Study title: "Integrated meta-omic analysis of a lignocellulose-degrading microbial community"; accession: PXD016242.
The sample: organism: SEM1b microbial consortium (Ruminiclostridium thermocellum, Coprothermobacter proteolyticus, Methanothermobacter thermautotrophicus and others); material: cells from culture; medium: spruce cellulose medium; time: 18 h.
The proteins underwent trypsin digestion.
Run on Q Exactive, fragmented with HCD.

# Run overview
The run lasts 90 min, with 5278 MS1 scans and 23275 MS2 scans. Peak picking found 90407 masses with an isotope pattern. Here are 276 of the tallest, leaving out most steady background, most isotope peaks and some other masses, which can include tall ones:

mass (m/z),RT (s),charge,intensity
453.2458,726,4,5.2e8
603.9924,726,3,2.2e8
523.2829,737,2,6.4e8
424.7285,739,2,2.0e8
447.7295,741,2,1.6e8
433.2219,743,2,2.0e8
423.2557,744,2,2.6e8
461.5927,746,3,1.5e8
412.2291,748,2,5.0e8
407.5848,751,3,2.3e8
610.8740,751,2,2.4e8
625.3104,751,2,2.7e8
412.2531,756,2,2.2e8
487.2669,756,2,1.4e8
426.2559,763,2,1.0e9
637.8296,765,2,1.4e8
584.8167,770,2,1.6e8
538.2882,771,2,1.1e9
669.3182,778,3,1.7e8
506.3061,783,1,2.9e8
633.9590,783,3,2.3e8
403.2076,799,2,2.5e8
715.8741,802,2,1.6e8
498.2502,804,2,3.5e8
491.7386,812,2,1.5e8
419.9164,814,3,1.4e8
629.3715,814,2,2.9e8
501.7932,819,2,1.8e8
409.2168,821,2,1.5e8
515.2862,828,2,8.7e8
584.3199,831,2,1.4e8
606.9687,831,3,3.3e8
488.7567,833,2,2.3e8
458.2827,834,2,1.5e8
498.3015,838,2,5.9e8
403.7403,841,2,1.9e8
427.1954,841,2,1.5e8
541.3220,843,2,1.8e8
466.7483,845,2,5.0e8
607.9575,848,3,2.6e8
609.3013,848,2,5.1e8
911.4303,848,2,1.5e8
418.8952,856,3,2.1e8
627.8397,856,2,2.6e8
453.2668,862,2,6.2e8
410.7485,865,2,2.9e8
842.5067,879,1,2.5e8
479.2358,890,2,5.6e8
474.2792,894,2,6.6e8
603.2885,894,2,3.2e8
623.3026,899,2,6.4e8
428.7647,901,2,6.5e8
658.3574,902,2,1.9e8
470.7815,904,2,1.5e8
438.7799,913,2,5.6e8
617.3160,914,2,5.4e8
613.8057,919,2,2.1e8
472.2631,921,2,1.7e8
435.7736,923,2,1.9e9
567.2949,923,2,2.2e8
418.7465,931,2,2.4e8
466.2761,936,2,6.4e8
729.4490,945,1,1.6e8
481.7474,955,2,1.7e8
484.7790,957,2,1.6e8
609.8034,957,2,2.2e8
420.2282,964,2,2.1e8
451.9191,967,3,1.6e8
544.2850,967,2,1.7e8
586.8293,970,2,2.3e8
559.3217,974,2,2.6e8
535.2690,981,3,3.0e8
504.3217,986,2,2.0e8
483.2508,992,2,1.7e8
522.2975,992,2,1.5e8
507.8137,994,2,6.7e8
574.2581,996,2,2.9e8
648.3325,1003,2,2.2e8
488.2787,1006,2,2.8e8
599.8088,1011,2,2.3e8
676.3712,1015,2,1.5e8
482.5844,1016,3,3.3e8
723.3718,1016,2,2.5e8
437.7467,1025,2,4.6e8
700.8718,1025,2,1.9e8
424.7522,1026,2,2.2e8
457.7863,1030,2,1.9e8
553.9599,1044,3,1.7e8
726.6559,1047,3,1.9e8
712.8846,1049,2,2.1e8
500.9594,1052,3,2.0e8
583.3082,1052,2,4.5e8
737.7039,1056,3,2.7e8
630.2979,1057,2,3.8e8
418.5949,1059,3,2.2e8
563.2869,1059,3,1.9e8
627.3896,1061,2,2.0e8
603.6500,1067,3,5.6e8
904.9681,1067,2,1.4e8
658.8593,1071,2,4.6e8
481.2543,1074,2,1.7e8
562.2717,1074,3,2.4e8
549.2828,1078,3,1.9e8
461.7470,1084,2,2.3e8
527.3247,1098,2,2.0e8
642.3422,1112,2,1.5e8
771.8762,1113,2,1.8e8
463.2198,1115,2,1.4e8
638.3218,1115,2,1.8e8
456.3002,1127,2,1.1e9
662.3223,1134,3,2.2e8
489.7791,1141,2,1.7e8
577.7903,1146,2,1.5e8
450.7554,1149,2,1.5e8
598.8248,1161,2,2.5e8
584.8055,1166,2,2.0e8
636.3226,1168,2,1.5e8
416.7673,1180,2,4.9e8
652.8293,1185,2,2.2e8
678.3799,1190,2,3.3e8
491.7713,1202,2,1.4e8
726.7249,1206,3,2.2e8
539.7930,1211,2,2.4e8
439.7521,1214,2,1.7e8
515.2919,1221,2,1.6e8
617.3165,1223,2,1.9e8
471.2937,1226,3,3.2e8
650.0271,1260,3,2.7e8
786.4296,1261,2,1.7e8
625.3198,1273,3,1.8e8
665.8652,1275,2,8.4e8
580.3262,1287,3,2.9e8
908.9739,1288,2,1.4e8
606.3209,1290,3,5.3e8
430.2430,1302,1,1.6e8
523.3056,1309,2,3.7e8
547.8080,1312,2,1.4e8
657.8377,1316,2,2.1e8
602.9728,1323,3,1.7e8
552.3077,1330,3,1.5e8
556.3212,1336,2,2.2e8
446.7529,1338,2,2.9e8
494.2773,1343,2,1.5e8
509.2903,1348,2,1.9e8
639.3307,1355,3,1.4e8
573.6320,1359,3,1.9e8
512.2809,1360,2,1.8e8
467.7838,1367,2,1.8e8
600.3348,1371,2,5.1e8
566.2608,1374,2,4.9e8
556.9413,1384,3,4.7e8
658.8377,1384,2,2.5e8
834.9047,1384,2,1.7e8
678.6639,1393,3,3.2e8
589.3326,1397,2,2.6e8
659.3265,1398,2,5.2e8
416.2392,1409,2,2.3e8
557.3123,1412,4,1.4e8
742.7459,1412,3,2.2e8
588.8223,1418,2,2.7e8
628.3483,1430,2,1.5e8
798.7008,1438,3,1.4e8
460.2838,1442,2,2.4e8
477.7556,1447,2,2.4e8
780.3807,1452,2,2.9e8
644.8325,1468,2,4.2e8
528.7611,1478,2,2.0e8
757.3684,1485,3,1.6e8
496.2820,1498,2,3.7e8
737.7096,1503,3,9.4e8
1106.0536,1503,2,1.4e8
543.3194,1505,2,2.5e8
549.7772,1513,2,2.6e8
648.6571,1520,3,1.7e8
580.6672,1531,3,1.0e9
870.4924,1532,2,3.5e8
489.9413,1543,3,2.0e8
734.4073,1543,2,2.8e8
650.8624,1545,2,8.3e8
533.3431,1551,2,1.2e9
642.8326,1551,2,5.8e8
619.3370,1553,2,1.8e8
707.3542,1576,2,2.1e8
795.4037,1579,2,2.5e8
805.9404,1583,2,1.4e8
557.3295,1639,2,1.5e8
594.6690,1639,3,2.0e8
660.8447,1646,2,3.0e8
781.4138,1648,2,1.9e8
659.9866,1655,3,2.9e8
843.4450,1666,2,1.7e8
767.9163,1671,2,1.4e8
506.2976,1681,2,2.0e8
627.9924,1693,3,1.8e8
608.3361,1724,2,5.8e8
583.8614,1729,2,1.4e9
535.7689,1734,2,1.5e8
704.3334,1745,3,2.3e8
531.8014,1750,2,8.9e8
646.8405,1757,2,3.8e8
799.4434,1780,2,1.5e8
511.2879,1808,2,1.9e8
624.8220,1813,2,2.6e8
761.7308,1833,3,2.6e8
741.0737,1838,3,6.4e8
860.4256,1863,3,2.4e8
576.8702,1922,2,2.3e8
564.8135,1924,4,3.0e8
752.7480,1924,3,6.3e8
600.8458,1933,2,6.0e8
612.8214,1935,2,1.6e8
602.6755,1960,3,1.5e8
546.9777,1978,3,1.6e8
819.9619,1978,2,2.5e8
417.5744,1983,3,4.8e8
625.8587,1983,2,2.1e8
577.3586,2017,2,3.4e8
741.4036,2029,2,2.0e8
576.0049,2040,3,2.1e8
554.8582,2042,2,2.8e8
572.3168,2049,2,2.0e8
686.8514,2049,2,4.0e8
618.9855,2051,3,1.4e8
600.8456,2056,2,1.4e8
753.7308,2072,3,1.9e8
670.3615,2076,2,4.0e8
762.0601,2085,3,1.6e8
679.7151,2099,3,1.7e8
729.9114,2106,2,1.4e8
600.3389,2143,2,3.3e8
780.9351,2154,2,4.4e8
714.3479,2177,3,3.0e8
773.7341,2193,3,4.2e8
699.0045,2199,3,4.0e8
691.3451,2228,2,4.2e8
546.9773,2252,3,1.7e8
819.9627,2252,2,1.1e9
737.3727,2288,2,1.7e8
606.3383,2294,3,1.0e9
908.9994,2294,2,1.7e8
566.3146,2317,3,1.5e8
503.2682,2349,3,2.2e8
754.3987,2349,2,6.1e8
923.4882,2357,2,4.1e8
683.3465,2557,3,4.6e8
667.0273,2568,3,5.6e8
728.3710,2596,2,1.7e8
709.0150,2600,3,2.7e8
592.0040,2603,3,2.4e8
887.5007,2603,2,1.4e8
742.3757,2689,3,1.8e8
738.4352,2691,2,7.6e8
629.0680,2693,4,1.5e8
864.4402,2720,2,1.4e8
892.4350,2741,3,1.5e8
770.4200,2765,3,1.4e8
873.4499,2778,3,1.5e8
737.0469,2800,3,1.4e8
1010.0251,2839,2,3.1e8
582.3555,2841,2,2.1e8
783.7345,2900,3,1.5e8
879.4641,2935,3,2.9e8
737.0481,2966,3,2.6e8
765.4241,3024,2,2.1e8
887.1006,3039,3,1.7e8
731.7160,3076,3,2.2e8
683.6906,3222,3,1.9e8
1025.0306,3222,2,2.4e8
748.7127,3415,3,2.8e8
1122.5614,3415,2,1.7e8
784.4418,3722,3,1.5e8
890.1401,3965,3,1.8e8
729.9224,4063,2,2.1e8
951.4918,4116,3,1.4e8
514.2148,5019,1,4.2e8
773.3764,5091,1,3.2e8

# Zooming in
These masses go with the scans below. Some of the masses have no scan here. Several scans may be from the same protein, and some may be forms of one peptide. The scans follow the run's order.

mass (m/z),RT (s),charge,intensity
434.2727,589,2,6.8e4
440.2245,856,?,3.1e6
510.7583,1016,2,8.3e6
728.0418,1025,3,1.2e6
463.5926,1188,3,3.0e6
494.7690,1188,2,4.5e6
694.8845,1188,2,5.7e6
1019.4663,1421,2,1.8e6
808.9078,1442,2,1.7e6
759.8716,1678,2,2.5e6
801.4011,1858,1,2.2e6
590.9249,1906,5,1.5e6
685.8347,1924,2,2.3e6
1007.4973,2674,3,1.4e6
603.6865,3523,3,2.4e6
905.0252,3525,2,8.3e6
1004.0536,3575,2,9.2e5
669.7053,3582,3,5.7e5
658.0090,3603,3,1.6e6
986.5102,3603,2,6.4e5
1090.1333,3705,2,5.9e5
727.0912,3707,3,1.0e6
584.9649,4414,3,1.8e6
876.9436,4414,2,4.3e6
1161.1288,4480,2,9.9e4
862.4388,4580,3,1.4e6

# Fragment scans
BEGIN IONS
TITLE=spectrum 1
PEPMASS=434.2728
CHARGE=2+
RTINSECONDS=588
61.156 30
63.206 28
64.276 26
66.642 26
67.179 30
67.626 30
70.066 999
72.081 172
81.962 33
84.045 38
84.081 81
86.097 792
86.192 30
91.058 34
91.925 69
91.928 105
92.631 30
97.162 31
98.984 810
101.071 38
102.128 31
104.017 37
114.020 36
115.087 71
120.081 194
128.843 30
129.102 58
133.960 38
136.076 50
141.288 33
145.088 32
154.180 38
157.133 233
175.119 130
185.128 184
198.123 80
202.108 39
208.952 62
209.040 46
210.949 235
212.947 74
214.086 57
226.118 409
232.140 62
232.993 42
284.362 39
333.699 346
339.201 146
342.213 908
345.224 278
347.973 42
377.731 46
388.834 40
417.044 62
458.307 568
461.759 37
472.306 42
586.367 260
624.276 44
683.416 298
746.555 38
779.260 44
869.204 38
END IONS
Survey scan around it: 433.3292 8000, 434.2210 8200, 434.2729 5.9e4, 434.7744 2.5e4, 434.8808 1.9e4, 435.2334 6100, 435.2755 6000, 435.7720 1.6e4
Match: LAPQIIGR - secure
Peaks accounted for: 70.066 imm. P, 84.045 imm. Q-NH3, 86.097 imm. L/I, 101.071 imm. Q, 157.133 a2, 175.119 y1, 185.128 b2, 198.123 int PQ-CO, 226.118 int PQ, 232.140 y2, 333.699 y6-NH3++, 339.201 int PQI, 342.213 y6++, 345.224 y3, 377.731 y7++, 458.307 y4, 586.367 y5, 683.416 y6

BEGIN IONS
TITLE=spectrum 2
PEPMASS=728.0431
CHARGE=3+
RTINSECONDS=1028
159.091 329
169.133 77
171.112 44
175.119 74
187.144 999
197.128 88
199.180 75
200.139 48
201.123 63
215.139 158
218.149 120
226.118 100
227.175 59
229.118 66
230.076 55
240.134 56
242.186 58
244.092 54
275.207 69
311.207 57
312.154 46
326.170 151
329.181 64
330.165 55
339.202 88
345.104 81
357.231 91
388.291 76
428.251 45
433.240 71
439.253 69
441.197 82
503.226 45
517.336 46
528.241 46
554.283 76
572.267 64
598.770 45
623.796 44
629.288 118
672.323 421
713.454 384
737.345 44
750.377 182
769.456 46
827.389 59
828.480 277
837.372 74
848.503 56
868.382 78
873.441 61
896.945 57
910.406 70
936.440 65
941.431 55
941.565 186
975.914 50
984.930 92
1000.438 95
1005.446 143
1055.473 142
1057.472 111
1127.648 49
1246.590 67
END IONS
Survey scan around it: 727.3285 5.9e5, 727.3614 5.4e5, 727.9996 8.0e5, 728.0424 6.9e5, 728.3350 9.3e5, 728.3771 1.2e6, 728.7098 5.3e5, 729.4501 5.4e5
Match: KQEDAGPTNNWIDPVELKK - secure
Peaks accounted for: 159.091 imm. W, 226.118 int AGP, 240.134 b2-NH3, 244.092 int DAG, 275.207 y2, 312.154 int DPV, 326.170 int IDP, 357.231 y6++, 388.291 y3, 439.253 int PVEL, 441.197 int DPVE, 517.336 y4, 528.241 b10++, 572.267 b5, 629.288 b6, 713.454 y6, 827.389 b8, 828.480 y7, 941.431 b9, 941.565 y8, 1055.473 b10, 1127.648 y9
Probably co-isolated: TIDNDLWGTDHC(cam)PGYGSAAK, charge 3, m/z 726.66; its peaks: 215.139 b2, 218.149 y2, 330.165 b3, 433.240 y5, 672.323 b6, 750.377 y8, 910.406 y9

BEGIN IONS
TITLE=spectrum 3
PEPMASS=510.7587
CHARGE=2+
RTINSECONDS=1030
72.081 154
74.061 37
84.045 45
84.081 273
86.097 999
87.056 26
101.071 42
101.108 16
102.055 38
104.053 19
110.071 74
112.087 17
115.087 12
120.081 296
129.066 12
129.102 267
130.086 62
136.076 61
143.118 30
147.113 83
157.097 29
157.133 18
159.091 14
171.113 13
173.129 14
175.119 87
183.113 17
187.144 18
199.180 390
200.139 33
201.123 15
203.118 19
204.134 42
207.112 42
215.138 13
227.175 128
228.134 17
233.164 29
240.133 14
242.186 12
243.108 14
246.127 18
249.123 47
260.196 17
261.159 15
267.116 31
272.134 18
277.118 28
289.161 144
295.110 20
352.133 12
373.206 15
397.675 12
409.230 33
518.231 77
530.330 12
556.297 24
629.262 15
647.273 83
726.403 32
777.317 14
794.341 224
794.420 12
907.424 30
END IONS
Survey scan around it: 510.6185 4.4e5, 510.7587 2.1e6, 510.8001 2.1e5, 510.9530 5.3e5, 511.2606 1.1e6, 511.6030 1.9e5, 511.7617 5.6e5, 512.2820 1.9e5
Match: LLFENDNR - secure
Peaks accounted for: 84.045 imm. E-H2O, 86.097 imm. L/I, 87.056 imm. N, 102.055 imm. E, 112.087 imm. R-NH3, 120.081 imm. F, 175.119 y1, 199.180 a2, 227.175 b2, 233.164 int LF-CO, 249.123 int FE-CO, 261.159 int LF, 272.134 y2-NH3, 277.118 int FE, 289.161 y2, 397.675 y6++, 518.231 y4, 629.262 y5-H2O, 647.273 y5, 777.317 y6-NH3, 794.341 y6, 907.424 y7

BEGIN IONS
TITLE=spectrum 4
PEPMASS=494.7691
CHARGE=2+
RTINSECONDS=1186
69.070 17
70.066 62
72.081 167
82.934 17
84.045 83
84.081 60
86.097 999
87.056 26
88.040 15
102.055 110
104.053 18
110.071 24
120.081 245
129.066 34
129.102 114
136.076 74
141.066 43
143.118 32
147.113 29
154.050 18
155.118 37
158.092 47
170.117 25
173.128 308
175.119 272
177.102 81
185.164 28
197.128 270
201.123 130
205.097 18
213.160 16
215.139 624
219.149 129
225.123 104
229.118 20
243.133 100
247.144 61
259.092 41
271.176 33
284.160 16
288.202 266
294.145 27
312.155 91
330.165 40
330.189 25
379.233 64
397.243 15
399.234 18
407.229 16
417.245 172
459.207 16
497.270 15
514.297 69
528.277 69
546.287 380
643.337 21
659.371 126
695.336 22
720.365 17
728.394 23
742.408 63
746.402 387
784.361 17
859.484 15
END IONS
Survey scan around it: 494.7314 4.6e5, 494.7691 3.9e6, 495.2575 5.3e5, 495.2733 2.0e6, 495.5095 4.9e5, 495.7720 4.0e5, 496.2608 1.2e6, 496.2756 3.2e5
Match: ELSLEEIR - secure
Peaks accounted for: 84.045 imm. E-H2O, 86.097 imm. L/I, 102.055 a1, 158.092 y1-NH3, 173.128 int LS-CO, 175.119 y1, 201.123 int LS, 215.139 a2, 225.123 b2-H2O, 243.133 b2, 259.092 int EE, 271.176 y2-NH3, 288.202 y2, 312.155 b3-H2O, 330.165 b3, 330.189 y5++, 399.234 y3-H2O, 417.245 y3, 459.207 int SLEE, 528.277 y4-H2O, 546.287 y4, 659.371 y5, 728.394 y6-H2O, 746.402 y6, 859.484 y7

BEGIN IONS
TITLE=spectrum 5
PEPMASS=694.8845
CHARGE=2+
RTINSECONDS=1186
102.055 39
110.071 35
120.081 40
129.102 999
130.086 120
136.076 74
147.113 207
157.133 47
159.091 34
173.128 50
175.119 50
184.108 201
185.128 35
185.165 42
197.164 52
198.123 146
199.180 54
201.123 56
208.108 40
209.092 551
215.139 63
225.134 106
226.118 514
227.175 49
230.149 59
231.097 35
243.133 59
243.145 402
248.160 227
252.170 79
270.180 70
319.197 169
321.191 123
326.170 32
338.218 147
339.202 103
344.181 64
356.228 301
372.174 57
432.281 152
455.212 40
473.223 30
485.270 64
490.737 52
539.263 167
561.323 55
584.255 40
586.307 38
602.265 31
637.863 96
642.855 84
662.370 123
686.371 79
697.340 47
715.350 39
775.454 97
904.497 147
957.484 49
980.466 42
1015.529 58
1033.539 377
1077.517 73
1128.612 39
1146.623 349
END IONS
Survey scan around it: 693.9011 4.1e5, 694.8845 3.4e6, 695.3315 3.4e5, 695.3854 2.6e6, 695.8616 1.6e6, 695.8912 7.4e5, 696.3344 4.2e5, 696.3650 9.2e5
Match: NKLEELTELATK - secure
Peaks accounted for: 102.055 imm. E, 129.102 y1-H2O, 130.086 y1-NH3, 147.113 y1, 157.133 int LA-CO, 185.128 int LA, 215.139 int LT, 225.134 b2-H2O, 226.118 b2-NH3, 230.149 y2-H2O, 231.097 int TE, 243.133 int LE, 243.145 b2, 248.160 y2, 319.197 y3, 326.170 int ELT-H2O, 338.218 b3-H2O, 339.202 b3-NH3, 344.181 int ELT, 356.228 b3, 372.174 int LEE, 432.281 y4, 473.223 int EELT, 485.270 b4, 561.323 y5, 637.863 y11++, 662.370 y6, 686.371 parent-NH3++, 775.454 y7, 904.497 y8, 957.484 b8, 1015.529 y9-H2O, 1033.539 y9, 1128.612 y10-H2O, 1146.623 y10

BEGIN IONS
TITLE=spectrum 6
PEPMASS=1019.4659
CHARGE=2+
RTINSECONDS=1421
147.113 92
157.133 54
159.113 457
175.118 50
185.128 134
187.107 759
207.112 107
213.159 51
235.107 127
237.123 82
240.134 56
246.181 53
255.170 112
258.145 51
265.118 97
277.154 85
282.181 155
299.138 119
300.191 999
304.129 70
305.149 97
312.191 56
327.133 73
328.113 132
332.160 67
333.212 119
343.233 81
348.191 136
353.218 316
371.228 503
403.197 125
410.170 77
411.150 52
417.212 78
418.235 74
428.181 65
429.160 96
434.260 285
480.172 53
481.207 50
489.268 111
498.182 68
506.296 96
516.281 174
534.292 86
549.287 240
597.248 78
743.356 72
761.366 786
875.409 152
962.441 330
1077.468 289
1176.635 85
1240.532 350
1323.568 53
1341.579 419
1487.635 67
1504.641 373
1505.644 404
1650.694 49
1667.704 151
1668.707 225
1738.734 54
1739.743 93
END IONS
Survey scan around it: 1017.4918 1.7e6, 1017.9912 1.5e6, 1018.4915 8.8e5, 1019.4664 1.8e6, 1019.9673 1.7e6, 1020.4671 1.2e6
Match: SVLAYYTYDSNPDDTSVK - secure
Peaks accounted for: 147.113 y1, 157.133 int LA-CO, 159.113 a2, 185.128 int LA, 187.107 b2, 207.112 int AY-CO, 213.159 int VL, 235.107 int AY, 237.123 int YT-CO, 246.181 y2, 265.118 int YT, 282.181 b3-H2O, 299.138 int YY-CO, 300.191 b3, 327.133 int YY, 328.113 int PDD, 333.212 y3, 343.233 a4, 348.191 int LAY, 353.218 b4-H2O, 371.228 b4, 410.170 int YYT-H2O, 428.181 int YYT, 429.160 int PDDT, 434.260 y4, 480.172 int YDSN, 506.296 a5, 516.281 b5-H2O, 534.292 b5, 549.287 y5, 743.356 y7-H2O, 761.366 y7, 875.409 y8, 962.441 y9, 1077.468 y10, 1240.532 y11, 1323.568 y12-H2O, 1341.579 y12, 1504.641 y13, 1505.644 y13 13C, 1667.704 y14, 1668.707 y14 13C, 1738.734 y15, 1739.743 y15 13C

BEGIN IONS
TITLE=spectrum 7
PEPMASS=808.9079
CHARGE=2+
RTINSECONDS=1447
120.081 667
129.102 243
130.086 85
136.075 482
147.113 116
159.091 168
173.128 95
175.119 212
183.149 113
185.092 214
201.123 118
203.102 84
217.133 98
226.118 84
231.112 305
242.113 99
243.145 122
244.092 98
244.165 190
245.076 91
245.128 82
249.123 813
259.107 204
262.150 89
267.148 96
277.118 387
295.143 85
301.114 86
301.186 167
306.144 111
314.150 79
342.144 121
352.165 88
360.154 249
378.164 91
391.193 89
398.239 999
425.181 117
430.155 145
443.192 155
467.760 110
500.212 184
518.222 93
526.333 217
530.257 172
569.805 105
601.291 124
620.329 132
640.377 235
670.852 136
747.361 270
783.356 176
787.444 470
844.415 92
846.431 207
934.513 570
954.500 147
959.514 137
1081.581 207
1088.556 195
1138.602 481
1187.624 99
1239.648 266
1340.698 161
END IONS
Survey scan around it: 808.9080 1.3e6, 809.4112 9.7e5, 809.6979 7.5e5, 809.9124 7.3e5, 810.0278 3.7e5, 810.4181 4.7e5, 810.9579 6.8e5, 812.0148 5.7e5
Match: EFTTGFFFNKPGPK - secure
Peaks accounted for: 120.081 imm. F, 129.102 y1-H2O, 130.086 y1-NH3, 147.113 y1, 185.092 int TT-H2O, 203.102 int TT, 243.145 int NK, 244.165 y2, 249.123 a2, 259.107 b2-H2O, 267.148 int FF-CO, 277.118 b2, 295.143 int FF, 301.186 y3, 306.144 int TGF, 352.165 int GFF, 360.154 b3-H2O, 378.164 b3, 398.239 y4, 467.760 y8++, 518.222 b5-H2O, 526.333 y5, 569.805 y10++, 601.291 b10-H2O++, 620.329 y11++, 640.377 y6, 670.852 y12++, 787.444 y7, 934.513 y8, 1081.581 y9, 1138.602 y10, 1239.648 y11, 1340.698 y12

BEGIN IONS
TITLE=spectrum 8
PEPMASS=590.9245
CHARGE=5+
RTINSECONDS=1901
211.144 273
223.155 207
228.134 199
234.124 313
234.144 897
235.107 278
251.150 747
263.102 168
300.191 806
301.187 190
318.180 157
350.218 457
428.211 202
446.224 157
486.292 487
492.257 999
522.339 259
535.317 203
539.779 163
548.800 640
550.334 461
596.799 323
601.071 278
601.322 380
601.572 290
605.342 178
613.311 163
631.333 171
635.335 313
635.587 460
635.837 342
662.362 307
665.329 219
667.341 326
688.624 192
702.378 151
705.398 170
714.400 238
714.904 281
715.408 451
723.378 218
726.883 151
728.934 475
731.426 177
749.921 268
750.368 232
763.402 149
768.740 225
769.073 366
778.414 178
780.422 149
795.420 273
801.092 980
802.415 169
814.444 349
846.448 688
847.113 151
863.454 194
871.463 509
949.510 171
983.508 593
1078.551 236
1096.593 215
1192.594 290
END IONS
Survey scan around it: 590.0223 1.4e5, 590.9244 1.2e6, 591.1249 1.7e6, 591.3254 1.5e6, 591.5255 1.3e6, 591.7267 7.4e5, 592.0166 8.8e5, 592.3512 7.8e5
Match: SLVIHPPRPELSTAENILHMLRPDSK - secure
Peaks accounted for: 223.155 int IH-CO, 228.134 int NI, 234.144 y2, 251.150 int IH, 300.191 b3, 350.218 int VIH, 428.211 y4-H2O, 446.224 y4, 492.257 y8++, 522.339 a5, 548.800 y9++, 550.334 b5, 605.342 y10++, 662.362 y11++, 705.398 b13-H2O++, 714.400 b13++, 714.904 b13++ 13C, 715.408 y6, 726.883 y12++, 749.921 b14++, 768.740 y20+++, 769.073 y20+++ 13C, 801.092 y21+++, 814.444 b15++, 846.448 y7, 871.463 b16++, 983.508 y8, 1096.593 y9

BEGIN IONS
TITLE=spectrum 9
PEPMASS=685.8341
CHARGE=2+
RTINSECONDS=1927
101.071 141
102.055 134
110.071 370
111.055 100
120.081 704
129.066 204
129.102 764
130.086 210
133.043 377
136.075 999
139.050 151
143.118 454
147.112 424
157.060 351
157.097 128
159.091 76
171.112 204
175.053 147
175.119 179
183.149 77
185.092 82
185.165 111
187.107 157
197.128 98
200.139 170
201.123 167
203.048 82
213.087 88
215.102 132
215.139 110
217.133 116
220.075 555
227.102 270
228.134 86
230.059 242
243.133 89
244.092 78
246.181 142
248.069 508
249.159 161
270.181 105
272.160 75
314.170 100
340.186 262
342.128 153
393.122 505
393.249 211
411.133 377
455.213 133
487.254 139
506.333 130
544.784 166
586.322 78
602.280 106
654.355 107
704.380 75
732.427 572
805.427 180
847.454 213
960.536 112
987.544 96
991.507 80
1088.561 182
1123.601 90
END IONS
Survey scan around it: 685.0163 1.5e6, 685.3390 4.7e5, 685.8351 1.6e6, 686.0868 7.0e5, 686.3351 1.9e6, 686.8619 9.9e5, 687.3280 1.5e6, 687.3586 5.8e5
Match: C(cam)SYIDPELFVK - secure
Peaks accounted for: 102.055 imm. E, 120.081 imm. F, 129.102 y1-H2O, 130.086 y1-NH3, 133.043 a1, 136.075 imm. Y, 147.112 y1, 185.092 int DP-CO, 213.087 int DP, 215.139 int EL-CO, 220.075 a2, 227.102 int PE, 230.059 b2-H2O, 243.133 int EL, 246.181 y2, 248.069 b2, 340.186 int PEL, 342.128 int DPE, 393.122 b3-H2O, 393.249 y3, 411.133 b3, 455.213 int IDPE, 487.254 int PELF, 506.333 y4, 586.322 int PELFV, 732.427 y6, 847.454 y7, 960.536 y8, 1123.601 y9

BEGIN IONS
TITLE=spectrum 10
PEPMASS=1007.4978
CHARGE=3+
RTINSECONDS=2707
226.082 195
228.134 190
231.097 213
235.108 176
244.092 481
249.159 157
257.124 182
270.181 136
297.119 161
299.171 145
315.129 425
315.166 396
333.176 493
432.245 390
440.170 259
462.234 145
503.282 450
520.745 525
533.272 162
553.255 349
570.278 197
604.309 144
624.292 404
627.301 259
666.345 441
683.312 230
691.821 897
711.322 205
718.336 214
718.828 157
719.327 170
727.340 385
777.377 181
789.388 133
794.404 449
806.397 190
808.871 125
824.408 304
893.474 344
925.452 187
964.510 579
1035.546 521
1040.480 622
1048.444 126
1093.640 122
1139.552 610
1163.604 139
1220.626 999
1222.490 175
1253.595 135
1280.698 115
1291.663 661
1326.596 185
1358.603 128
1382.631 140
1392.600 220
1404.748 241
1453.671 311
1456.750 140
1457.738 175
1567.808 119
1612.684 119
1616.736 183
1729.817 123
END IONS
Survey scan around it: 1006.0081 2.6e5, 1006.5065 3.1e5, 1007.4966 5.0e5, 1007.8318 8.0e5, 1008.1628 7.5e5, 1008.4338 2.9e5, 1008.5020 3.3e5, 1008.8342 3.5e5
Match: no peptide assigned

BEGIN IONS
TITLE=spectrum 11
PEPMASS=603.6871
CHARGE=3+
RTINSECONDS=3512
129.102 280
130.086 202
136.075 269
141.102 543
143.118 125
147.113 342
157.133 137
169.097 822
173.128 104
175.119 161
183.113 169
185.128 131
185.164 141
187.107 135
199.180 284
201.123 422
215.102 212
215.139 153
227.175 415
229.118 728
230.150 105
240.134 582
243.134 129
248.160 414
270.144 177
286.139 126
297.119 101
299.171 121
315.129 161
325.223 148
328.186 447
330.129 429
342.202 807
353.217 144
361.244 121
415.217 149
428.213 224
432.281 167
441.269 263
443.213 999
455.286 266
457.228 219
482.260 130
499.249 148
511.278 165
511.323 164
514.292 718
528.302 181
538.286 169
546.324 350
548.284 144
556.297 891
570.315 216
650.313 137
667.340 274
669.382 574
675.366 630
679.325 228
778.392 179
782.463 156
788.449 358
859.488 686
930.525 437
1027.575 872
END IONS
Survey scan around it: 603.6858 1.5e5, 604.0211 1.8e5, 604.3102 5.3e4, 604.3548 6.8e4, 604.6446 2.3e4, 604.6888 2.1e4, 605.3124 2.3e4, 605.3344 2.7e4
Match: VDVNKLIEEKLGGGPIK - probable
Peaks accounted for: 129.102 y1-H2O, 130.086 y1-NH3, 147.113 y1, 187.107 a2, 215.102 b2, 270.144 b5-NH3++, 428.213 b4, 514.292 y10++, 1027.575 y10

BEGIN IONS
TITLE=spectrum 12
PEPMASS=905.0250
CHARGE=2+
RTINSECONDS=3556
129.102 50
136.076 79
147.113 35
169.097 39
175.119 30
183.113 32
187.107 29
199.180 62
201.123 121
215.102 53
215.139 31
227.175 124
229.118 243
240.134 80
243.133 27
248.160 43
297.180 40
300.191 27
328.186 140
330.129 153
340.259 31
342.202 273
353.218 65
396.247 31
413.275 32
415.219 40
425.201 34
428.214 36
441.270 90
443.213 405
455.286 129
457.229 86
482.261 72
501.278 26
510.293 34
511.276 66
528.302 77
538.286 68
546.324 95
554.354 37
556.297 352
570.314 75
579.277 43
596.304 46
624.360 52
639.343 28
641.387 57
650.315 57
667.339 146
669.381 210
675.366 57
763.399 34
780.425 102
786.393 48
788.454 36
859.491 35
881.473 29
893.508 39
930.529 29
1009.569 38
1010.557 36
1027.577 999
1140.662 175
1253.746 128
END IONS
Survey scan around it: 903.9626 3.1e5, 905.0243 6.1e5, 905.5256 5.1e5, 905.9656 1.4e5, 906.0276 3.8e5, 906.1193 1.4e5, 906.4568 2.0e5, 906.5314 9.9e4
The same neutral mass as scan 11, at another charge. Shared peaks include that scan's b2, b4, y1 and y10.
Match: VDVNKLIEEKLGGGPIK - probable
Peaks accounted for: 129.102 y1-H2O, 147.113 y1, 187.107 a2, 215.102 b2, 428.214 b4, 893.508 b8-H2O, 1009.569 y10-H2O, 1010.557 y10-NH3, 1027.577 y10, 1140.662 y11, 1253.746 y12

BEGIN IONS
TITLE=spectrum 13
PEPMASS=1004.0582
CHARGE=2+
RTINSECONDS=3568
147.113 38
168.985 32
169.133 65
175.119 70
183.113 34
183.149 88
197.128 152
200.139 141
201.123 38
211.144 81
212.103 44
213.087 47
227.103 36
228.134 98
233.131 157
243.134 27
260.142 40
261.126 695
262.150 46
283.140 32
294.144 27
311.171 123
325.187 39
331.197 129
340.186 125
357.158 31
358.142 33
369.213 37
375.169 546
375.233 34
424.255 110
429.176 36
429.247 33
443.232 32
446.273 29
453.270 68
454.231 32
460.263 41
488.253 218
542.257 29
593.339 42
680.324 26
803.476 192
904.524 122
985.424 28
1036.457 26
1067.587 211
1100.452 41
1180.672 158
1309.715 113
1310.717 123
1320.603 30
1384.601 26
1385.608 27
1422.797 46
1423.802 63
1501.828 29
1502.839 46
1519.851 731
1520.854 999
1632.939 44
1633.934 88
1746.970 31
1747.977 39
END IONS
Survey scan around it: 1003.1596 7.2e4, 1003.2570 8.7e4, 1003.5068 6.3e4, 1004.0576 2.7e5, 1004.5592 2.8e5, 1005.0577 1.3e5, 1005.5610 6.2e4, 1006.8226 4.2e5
Match: M(ox)LNLPLELYTPIFAISR - probable
Peaks accounted for: 175.119 y1, 183.113 int IS-H2O, 183.149 int LP-CO, 197.128 b2-CH4SO, 200.139 int LN-CO, 201.123 int IS, 211.144 int LP, 228.134 int LN, 233.131 a2, 243.134 int LE, 261.126 b2, 262.150 y2, 311.171 b3-CH4SO, 325.187 int NLP, 340.186 int PLE, 357.158 b3-H2O, 358.142 b3-NH3, 375.169 b3, 375.233 y3, 424.255 b4-CH4SO, 429.247 y4-NH3, 446.273 y4, 453.270 int LPLE, 488.253 b4, 593.339 y5, 803.476 y7, 904.524 y8, 1067.587 y9, 1180.672 y10, 1309.715 y11, 1310.717 y11 13C, 1422.797 y12, 1423.802 y12 13C, 1501.828 y13-H2O, 1502.839 y13-H2O 13C, 1519.851 y13, 1520.854 y13 13C, 1632.939 y14, 1746.970 y15, 1747.977 y15 13C

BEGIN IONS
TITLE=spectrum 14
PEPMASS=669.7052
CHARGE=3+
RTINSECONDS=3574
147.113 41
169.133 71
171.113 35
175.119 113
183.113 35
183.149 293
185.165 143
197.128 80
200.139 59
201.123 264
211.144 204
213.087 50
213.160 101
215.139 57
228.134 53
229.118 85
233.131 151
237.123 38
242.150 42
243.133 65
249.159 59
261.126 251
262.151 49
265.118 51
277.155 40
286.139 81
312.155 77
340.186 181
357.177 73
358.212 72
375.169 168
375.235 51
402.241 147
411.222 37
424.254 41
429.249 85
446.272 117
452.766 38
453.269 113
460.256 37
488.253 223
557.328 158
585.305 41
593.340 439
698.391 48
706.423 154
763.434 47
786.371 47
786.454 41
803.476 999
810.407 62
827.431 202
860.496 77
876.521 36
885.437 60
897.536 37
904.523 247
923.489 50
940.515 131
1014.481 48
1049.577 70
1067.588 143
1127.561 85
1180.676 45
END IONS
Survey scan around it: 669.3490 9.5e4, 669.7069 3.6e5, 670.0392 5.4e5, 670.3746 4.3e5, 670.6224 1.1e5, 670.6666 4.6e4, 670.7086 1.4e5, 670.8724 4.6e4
Same neutral mass as scan 13, in a different charge state and at about the same time. Shared peaks include that scan's y2, y3, y4, y5, y7, y8, y9 and y10.
Match: M(ox)LNLPLELYTPIFAISR - secure
Peaks accounted for: 175.119 y1, 183.113 int IS-H2O, 183.149 int LP-CO, 197.128 b2-CH4SO, 200.139 int LN-CO, 201.123 int IS, 211.144 int LP, 215.139 int LE-CO, 228.134 int LN, 233.131 a2, 237.123 int YT-CO, 243.133 int LE, 249.159 int LY-CO, 261.126 b2, 262.151 y2, 265.118 int YT, 277.155 int LY, 340.186 int PLE, 358.212 y3-NH3, 375.169 b3, 375.235 y3, 402.241 y7++, 424.254 b4-CH4SO, 429.249 y4-NH3, 446.272 y4, 452.766 y8++, 453.269 int LPLE, 460.256 a4, 488.253 b4, 585.305 b5, 593.340 y5, 698.391 b6, 706.423 y6, 763.434 b7-CH4SO, 786.454 y7-NH3, 803.476 y7, 810.407 b7-NH3, 827.431 b7, 876.521 b8-CH4SO, 904.523 y8, 923.489 b8-NH3, 940.515 b8, 1049.577 y9-H2O, 1067.588 y9, 1180.676 y10

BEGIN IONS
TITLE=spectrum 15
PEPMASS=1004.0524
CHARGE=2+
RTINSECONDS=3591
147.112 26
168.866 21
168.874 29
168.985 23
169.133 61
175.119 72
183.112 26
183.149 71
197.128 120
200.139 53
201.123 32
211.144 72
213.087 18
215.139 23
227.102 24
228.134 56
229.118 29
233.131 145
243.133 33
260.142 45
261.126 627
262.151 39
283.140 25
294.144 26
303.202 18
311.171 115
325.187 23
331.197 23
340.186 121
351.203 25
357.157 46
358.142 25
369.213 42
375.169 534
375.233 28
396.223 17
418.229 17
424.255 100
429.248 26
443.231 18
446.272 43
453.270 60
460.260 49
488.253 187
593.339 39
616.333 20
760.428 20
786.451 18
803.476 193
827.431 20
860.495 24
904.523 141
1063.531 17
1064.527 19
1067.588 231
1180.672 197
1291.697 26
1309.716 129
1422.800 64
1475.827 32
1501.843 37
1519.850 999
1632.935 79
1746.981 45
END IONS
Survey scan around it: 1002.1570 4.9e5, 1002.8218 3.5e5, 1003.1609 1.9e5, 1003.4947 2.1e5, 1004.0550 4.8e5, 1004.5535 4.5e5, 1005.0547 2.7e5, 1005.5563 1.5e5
The same neutral mass as scan 14, at another charge and at about the same time. Shared peaks include that scan's y2, y3, y4, y5, y7, y8, y9 and y10.
Match: M(ox)LNLPLELYTPIFAISR - secure
Peaks accounted for: 175.119 y1, 183.112 int IS-H2O, 183.149 int LP-CO, 197.128 b2-CH4SO, 200.139 int LN-CO, 201.123 int IS, 211.144 int LP, 215.139 int LE-CO, 228.134 int LN, 233.131 a2, 243.133 int LE, 261.126 b2, 262.151 y2, 311.171 b3-CH4SO, 325.187 int NLP, 340.186 int PLE, 357.157 b3-H2O, 358.142 b3-NH3, 375.169 b3, 375.233 y3, 424.255 b4-CH4SO, 429.248 y4-NH3, 446.272 y4, 453.270 int LPLE, 460.260 a4, 488.253 b4, 593.339 y5, 616.333 int PLELY, 760.428 y13++, 786.451 y7-NH3, 803.476 y7, 827.431 b7, 904.523 y8, 1067.588 y9, 1180.672 y10, 1291.697 y11-H2O, 1309.716 y11, 1422.800 y12, 1501.843 y13-H2O, 1519.850 y13, 1632.935 y14, 1746.981 y15

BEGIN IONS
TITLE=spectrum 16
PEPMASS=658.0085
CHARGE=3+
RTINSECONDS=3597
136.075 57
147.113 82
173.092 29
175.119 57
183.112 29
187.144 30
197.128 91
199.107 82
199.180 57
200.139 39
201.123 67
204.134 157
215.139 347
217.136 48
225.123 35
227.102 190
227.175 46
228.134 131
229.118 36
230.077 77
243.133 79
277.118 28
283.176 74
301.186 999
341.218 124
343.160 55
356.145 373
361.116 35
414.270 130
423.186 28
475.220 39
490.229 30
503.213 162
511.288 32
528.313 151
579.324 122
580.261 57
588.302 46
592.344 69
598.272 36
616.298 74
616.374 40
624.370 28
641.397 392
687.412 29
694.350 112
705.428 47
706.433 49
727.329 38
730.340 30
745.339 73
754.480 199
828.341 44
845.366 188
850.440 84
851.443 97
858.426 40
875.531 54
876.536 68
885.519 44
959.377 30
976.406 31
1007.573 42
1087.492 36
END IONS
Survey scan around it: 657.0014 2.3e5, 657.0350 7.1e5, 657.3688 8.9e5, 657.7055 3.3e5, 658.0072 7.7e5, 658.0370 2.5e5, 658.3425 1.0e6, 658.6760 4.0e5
Match: ELPEEFLNDMILNLPGK - secure
Peaks accounted for: 147.113 y1, 199.107 int PE-CO, 199.180 int IL-CO, 200.139 int LN-CO, 204.134 y2, 215.139 a2, 225.123 b2-H2O, 227.102 int PE, 227.175 int IL, 228.134 int LN, 230.077 int ND, 243.133 b2, 277.118 int EF, 283.176 y3-H2O, 301.186 y3, 341.218 int ILN, 343.160 int LND, 356.145 int PEE, 361.116 int NDM, 414.270 y4, 490.229 int FLND, 503.213 int PEEF, 511.288 y5-NH3, 528.313 y5, 580.261 b5-H2O, 598.272 b5, 616.298 int PEEFL, 624.370 y6-NH3, 641.397 y6, 727.329 b6-H2O, 730.340 int PEEFLN, 745.339 b6, 754.480 y7, 858.426 b7, 885.519 y8, 1087.492 b9
Probably co-isolated: DIILHIIGMIGVDGALYR, charge 3, m/z 657.04; its peaks: 175.119 y1, 229.118 b2, 579.324 y5, 592.344 b5, 694.350 y6, 705.428 b6, 850.440 y8, 875.531 b8

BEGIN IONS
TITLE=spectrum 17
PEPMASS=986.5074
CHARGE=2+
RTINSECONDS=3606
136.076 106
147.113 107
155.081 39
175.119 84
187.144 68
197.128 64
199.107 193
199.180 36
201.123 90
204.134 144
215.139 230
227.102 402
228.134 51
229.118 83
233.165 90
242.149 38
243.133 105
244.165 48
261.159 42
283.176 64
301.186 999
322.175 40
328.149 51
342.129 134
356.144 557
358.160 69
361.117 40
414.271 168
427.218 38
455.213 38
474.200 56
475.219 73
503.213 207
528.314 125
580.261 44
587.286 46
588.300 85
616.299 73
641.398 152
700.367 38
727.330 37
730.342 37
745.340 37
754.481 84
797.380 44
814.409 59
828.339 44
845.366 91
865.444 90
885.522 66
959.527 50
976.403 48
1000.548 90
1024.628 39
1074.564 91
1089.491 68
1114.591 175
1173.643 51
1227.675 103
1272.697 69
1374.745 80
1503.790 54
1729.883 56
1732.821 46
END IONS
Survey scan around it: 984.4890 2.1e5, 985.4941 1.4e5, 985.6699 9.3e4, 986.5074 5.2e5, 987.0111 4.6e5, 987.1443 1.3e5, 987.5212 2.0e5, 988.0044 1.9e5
Same neutral mass as scan 16, in a different charge state and at about the same time. The peaks in common include scan 16's y1, y2, y3, y4, y5, y6, y7 and y8.
Match: ELPEEFLNDMILNLPGK - secure
Peaks accounted for: 147.113 y1, 155.081 int PG, 199.107 int PE-CO, 204.134 y2, 215.139 a2, 227.102 int PE, 228.134 int LN, 233.165 int FL-CO, 243.133 b2, 261.159 int FL, 283.176 y3-H2O, 301.186 y3, 322.175 b3-H2O, 356.144 int PEE, 361.117 int NDM, 414.271 y4, 474.200 int LNDM, 503.213 int PEEF, 528.314 y5, 580.261 b5-H2O, 616.299 int PEEFL, 641.398 y6, 727.330 b6-H2O, 730.342 int PEEFLN, 745.340 b6, 754.481 y7, 865.444 y15++, 885.522 y8, 1000.548 y9, 1114.591 y10, 1227.675 y11, 1374.745 y12, 1503.790 y13, 1729.883 y15

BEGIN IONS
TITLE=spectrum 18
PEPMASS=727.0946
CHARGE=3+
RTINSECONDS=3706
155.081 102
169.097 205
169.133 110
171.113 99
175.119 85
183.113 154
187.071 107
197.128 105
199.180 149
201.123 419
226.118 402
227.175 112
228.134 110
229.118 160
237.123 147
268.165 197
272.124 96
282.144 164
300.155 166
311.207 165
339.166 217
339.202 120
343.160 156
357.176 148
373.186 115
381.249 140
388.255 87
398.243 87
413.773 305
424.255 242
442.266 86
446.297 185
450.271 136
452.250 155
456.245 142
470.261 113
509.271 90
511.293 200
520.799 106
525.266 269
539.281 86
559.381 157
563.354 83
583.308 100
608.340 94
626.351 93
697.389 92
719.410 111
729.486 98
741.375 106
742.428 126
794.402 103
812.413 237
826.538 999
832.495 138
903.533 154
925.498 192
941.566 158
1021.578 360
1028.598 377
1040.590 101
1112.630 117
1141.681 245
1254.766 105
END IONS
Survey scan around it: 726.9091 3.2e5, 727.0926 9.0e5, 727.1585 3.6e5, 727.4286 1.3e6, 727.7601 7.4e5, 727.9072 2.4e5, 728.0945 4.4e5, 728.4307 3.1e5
Match: EVAGIGVDAIILSDPGILSIVK - secure
Peaks accounted for: 155.081 int PG, 171.113 int VA, 187.071 int DA, 199.180 int II-CO, 201.123 a2, 227.175 int II, 228.134 int VAG, 229.118 b2, 268.165 int PGI, 272.124 int GVD, 282.144 b3-H2O, 300.155 b3, 339.166 b4-H2O, 343.160 int GVDA, 357.176 b4, 381.249 int PGIL, 413.773 y8++, 442.266 a5, 446.297 y4, 452.250 b5-H2O, 470.261 b5, 509.271 b6-H2O, 559.381 y5, 608.340 b7-H2O, 626.351 b7, 729.486 y7, 741.375 b8, 794.402 b9-H2O, 812.413 b9, 826.538 y8, 903.533 y18-NH3++, 925.498 b10, 941.566 y9, 1028.598 y10, 1141.681 y11, 1254.766 y12

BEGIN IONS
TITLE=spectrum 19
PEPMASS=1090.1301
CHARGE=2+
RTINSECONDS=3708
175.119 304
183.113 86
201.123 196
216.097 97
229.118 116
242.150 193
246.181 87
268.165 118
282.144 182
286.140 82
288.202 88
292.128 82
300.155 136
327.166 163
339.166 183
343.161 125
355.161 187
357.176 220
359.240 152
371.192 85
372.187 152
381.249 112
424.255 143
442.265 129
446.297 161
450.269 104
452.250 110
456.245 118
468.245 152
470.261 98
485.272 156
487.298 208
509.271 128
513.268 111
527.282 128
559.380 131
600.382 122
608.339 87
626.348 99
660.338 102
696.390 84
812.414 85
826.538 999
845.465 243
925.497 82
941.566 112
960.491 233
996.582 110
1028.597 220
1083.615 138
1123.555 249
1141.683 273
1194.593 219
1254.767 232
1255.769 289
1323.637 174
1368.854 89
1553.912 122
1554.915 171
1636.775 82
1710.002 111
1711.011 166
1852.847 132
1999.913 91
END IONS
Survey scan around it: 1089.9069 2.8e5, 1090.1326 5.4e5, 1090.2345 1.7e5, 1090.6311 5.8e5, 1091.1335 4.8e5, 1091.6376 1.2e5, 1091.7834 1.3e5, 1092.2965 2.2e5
The same neutral mass as scan 18, at another charge and at about the same time. Shared peaks include that scan's b10, y4, y5, y8, y9, y10, y11 and y12.
Match: EVAGIGVDAIILSDPGILSIVK - secure
Peaks accounted for: 201.123 a2, 229.118 b2, 242.150 int AGI, 246.181 y2, 268.165 int PGI, 282.144 b3-H2O, 286.140 int VDA, 300.155 b3, 339.166 b4-H2O, 343.161 int GVDA, 357.176 b4, 381.249 int PGIL, 442.265 a5, 446.297 y4, 452.250 b5-H2O, 470.261 b5, 509.271 b6-H2O, 527.282 b6, 559.380 y5, 608.339 b7-H2O, 626.348 b7, 812.414 b9, 826.538 y8, 925.497 b10, 941.566 y9, 1028.597 y10, 1141.683 y11, 1254.767 y12, 1255.769 y12 13C, 1553.912 y15, 1554.915 y15 13C, 1710.002 y17, 1711.011 y17 13C

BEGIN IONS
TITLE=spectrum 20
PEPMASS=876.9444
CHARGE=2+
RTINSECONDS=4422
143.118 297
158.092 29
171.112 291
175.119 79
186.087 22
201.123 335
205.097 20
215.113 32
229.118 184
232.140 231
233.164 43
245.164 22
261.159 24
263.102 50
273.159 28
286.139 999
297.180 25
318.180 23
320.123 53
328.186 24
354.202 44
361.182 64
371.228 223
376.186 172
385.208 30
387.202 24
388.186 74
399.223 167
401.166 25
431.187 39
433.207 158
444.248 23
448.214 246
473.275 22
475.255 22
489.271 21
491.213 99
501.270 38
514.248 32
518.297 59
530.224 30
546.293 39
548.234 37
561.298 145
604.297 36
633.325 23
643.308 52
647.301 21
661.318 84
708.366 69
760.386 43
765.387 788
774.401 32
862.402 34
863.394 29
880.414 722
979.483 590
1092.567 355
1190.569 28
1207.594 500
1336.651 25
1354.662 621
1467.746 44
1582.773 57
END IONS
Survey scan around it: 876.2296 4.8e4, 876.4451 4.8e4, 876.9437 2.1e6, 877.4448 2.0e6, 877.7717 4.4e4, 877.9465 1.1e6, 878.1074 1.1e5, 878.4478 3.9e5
Match: GIDIFDLVDGFISEGR - secure
Peaks accounted for: 143.118 a2, 158.092 y1-NH3, 171.112 b2, 175.119 y1, 201.123 int IS, 205.097 int GF, 215.113 y2-NH3, 229.118 int ID, 232.140 y2, 233.164 int IF-CO, 261.159 int IF, 263.102 int FD, 286.139 b3, 318.180 int GFI, 320.123 int DGF, 328.186 int DLV, 361.182 y3, 371.228 a4, 376.186 int DIF, 385.208 int LVDG, 399.223 b4, 431.187 y4-NH3, 433.207 int DGFI, 448.214 y4, 475.255 int FDLV, 489.271 int IDIF, 491.213 int DIFD, 518.297 a5, 546.293 b5, 561.298 y5, 604.297 y11++, 633.325 a6, 643.308 b6-H2O, 661.318 b6, 708.366 y6, 765.387 y7, 774.401 b7, 862.402 y8-H2O, 863.394 y8-NH3, 880.414 y8, 979.483 y9, 1092.567 y10, 1190.569 y11-NH3, 1207.594 y11, 1336.651 y12-H2O, 1354.662 y12, 1467.746 y13, 1582.773 y14

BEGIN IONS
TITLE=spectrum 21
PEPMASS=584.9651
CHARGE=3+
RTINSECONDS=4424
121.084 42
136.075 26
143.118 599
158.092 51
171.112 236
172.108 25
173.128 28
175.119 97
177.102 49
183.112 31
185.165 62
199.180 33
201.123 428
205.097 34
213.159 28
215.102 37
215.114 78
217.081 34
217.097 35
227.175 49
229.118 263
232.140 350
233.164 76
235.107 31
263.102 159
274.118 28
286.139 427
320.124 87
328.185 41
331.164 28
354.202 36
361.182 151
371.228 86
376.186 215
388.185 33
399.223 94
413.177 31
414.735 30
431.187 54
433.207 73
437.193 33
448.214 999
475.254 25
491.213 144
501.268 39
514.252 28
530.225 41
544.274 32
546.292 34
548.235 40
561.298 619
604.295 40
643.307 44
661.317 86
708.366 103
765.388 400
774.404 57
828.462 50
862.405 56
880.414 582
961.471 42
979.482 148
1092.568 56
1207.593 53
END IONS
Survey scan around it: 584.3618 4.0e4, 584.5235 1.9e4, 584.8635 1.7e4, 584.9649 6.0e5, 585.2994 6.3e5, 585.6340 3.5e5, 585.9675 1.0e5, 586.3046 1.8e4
Same neutral mass as scan 20, at another charge and at about the same time. Shared peaks include that scan's y5, y6, y7, y8, y9, y10, y11 and y11++.
Match: GIDIFDLVDGFISEGR - secure
Peaks accounted for: 143.118 a2, 158.092 y1-NH3, 171.112 b2, 173.128 int IS-CO, 175.119 y1, 177.102 int GF-CO, 183.112 int IS-H2O, 185.165 int LV-CO, 201.123 int IS, 205.097 int GF, 213.159 int LV, 215.102 int VD, 215.114 y2-NH3, 217.081 int SE, 229.118 int ID, 232.140 y2, 235.107 int FD-CO, 263.102 int FD, 286.139 b3, 320.124 int DGF, 328.185 int DLV, 361.182 y3, 371.228 a4, 376.186 int DIF, 399.223 b4, 431.187 y4-NH3, 433.207 int DGFI, 448.214 y4, 475.254 int FDLV, 491.213 int DIFD, 544.274 y5-NH3, 546.292 b5, 561.298 y5, 604.295 y11++, 643.307 b6-H2O, 661.317 b6, 708.366 y6, 765.388 y7, 774.404 b7, 862.405 y8-H2O, 880.414 y8, 961.471 y9-H2O, 979.482 y9, 1092.568 y10, 1207.593 y11

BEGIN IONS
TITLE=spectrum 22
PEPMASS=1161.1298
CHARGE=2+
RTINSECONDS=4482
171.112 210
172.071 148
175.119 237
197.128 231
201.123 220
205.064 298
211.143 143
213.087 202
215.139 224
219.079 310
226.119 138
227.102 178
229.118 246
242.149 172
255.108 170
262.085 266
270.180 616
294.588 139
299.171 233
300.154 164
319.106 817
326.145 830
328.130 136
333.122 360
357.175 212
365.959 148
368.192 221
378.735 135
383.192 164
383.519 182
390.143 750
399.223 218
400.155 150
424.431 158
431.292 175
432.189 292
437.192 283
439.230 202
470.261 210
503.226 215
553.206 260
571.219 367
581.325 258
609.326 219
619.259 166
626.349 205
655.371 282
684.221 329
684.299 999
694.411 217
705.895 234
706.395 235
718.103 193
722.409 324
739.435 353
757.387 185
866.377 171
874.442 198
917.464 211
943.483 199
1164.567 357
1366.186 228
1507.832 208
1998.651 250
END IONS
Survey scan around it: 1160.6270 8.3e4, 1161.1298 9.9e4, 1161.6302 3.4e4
Match: no confident match

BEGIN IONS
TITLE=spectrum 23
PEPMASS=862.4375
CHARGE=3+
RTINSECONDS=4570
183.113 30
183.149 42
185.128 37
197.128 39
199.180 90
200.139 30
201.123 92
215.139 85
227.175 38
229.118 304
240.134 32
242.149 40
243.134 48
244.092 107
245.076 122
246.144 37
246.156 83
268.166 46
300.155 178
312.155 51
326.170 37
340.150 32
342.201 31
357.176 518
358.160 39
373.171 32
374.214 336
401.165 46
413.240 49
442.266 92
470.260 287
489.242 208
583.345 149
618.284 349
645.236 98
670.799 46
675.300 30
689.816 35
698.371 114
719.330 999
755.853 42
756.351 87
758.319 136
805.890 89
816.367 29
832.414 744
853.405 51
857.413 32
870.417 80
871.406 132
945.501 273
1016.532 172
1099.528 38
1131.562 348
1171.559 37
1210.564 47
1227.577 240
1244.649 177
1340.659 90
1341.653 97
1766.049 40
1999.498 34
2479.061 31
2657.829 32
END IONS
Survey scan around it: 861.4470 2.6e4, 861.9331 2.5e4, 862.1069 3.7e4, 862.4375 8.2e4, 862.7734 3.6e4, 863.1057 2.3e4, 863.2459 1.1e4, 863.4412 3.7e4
Match: unassigned

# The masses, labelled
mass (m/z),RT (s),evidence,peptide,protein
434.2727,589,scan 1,LAPQIIGR,Citrate synthase (A3DJU4)
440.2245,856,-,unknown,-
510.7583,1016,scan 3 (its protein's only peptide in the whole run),LLFENDNR,pheS (rests on one peptide)
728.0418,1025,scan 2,KQEDAGPTNNWIDPVELKK,pckG
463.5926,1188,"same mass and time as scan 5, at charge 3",NKLEELTELATK,Citrate synthase (A3DJU4)
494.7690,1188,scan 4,ELSLEEIR,Peptidase U32 (A3DE63)
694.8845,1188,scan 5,NKLEELTELATK,Citrate synthase (A3DJU4)
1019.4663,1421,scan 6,SVLAYYTYDSNPDDTSVK,Citrate synthase (A3DJU4)
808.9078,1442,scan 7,EFTTGFFFNKPGPK,Peptidase U32 (A3DE63)
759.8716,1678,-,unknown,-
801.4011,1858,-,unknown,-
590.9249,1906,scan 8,SLVIHPPRPELSTAENILHMLRPDSK,Citrate synthase (A3DJU4)
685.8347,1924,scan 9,C(cam)SYIDPELFVK,Citrate synthase (A3DJU4)
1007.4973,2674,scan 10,unknown,-
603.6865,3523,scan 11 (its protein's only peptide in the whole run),VDVNKLIEEKLGGGPIK,rsmA (rests on one peptide)
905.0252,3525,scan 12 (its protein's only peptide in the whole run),VDVNKLIEEKLGGGPIK,rsmA (rests on one peptide)
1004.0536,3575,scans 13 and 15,M(ox)LNLPLELYTPIFAISR,Citrate synthase (A3DJU4)
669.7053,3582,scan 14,M(ox)LNLPLELYTPIFAISR,Citrate synthase (A3DJU4)
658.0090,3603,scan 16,ELPEEFLNDMILNLPGK,Citrate synthase (A3DJU4)
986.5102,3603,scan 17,ELPEEFLNDMILNLPGK,Citrate synthase (A3DJU4)
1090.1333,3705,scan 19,EVAGIGVDAIILSDPGILSIVK,Peptidase U32 (A3DE63)
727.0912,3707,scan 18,EVAGIGVDAIILSDPGILSIVK,Peptidase U32 (A3DE63)
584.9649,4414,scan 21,GIDIFDLVDGFISEGR,Citrate synthase (A3DJU4)
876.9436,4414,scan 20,GIDIFDLVDGFISEGR,Citrate synthase (A3DJU4)
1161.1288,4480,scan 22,unknown,-
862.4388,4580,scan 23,unknown,-

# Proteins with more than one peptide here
- Scans 1, 5, 6, 8, 9, 13, 14, 15, 16, 17, 20 and 21: 8 peptides of Citrate synthase (Cthe_3027, A3DJU4, Acetivibrio thermocellus). These scans cover residues 12-34, 80-95, 128-144, 153-170, 202-227, 372-379 and 401-417 of its 456 residues.
- Scans 4, 7, 18 and 19: 3 peptides of Peptidase U32 (Cthe_1010, A3DE63, Acetivibrio thermocellus). These scans cover residues 84-105, 143-150 and 298-311 of its 411 residues.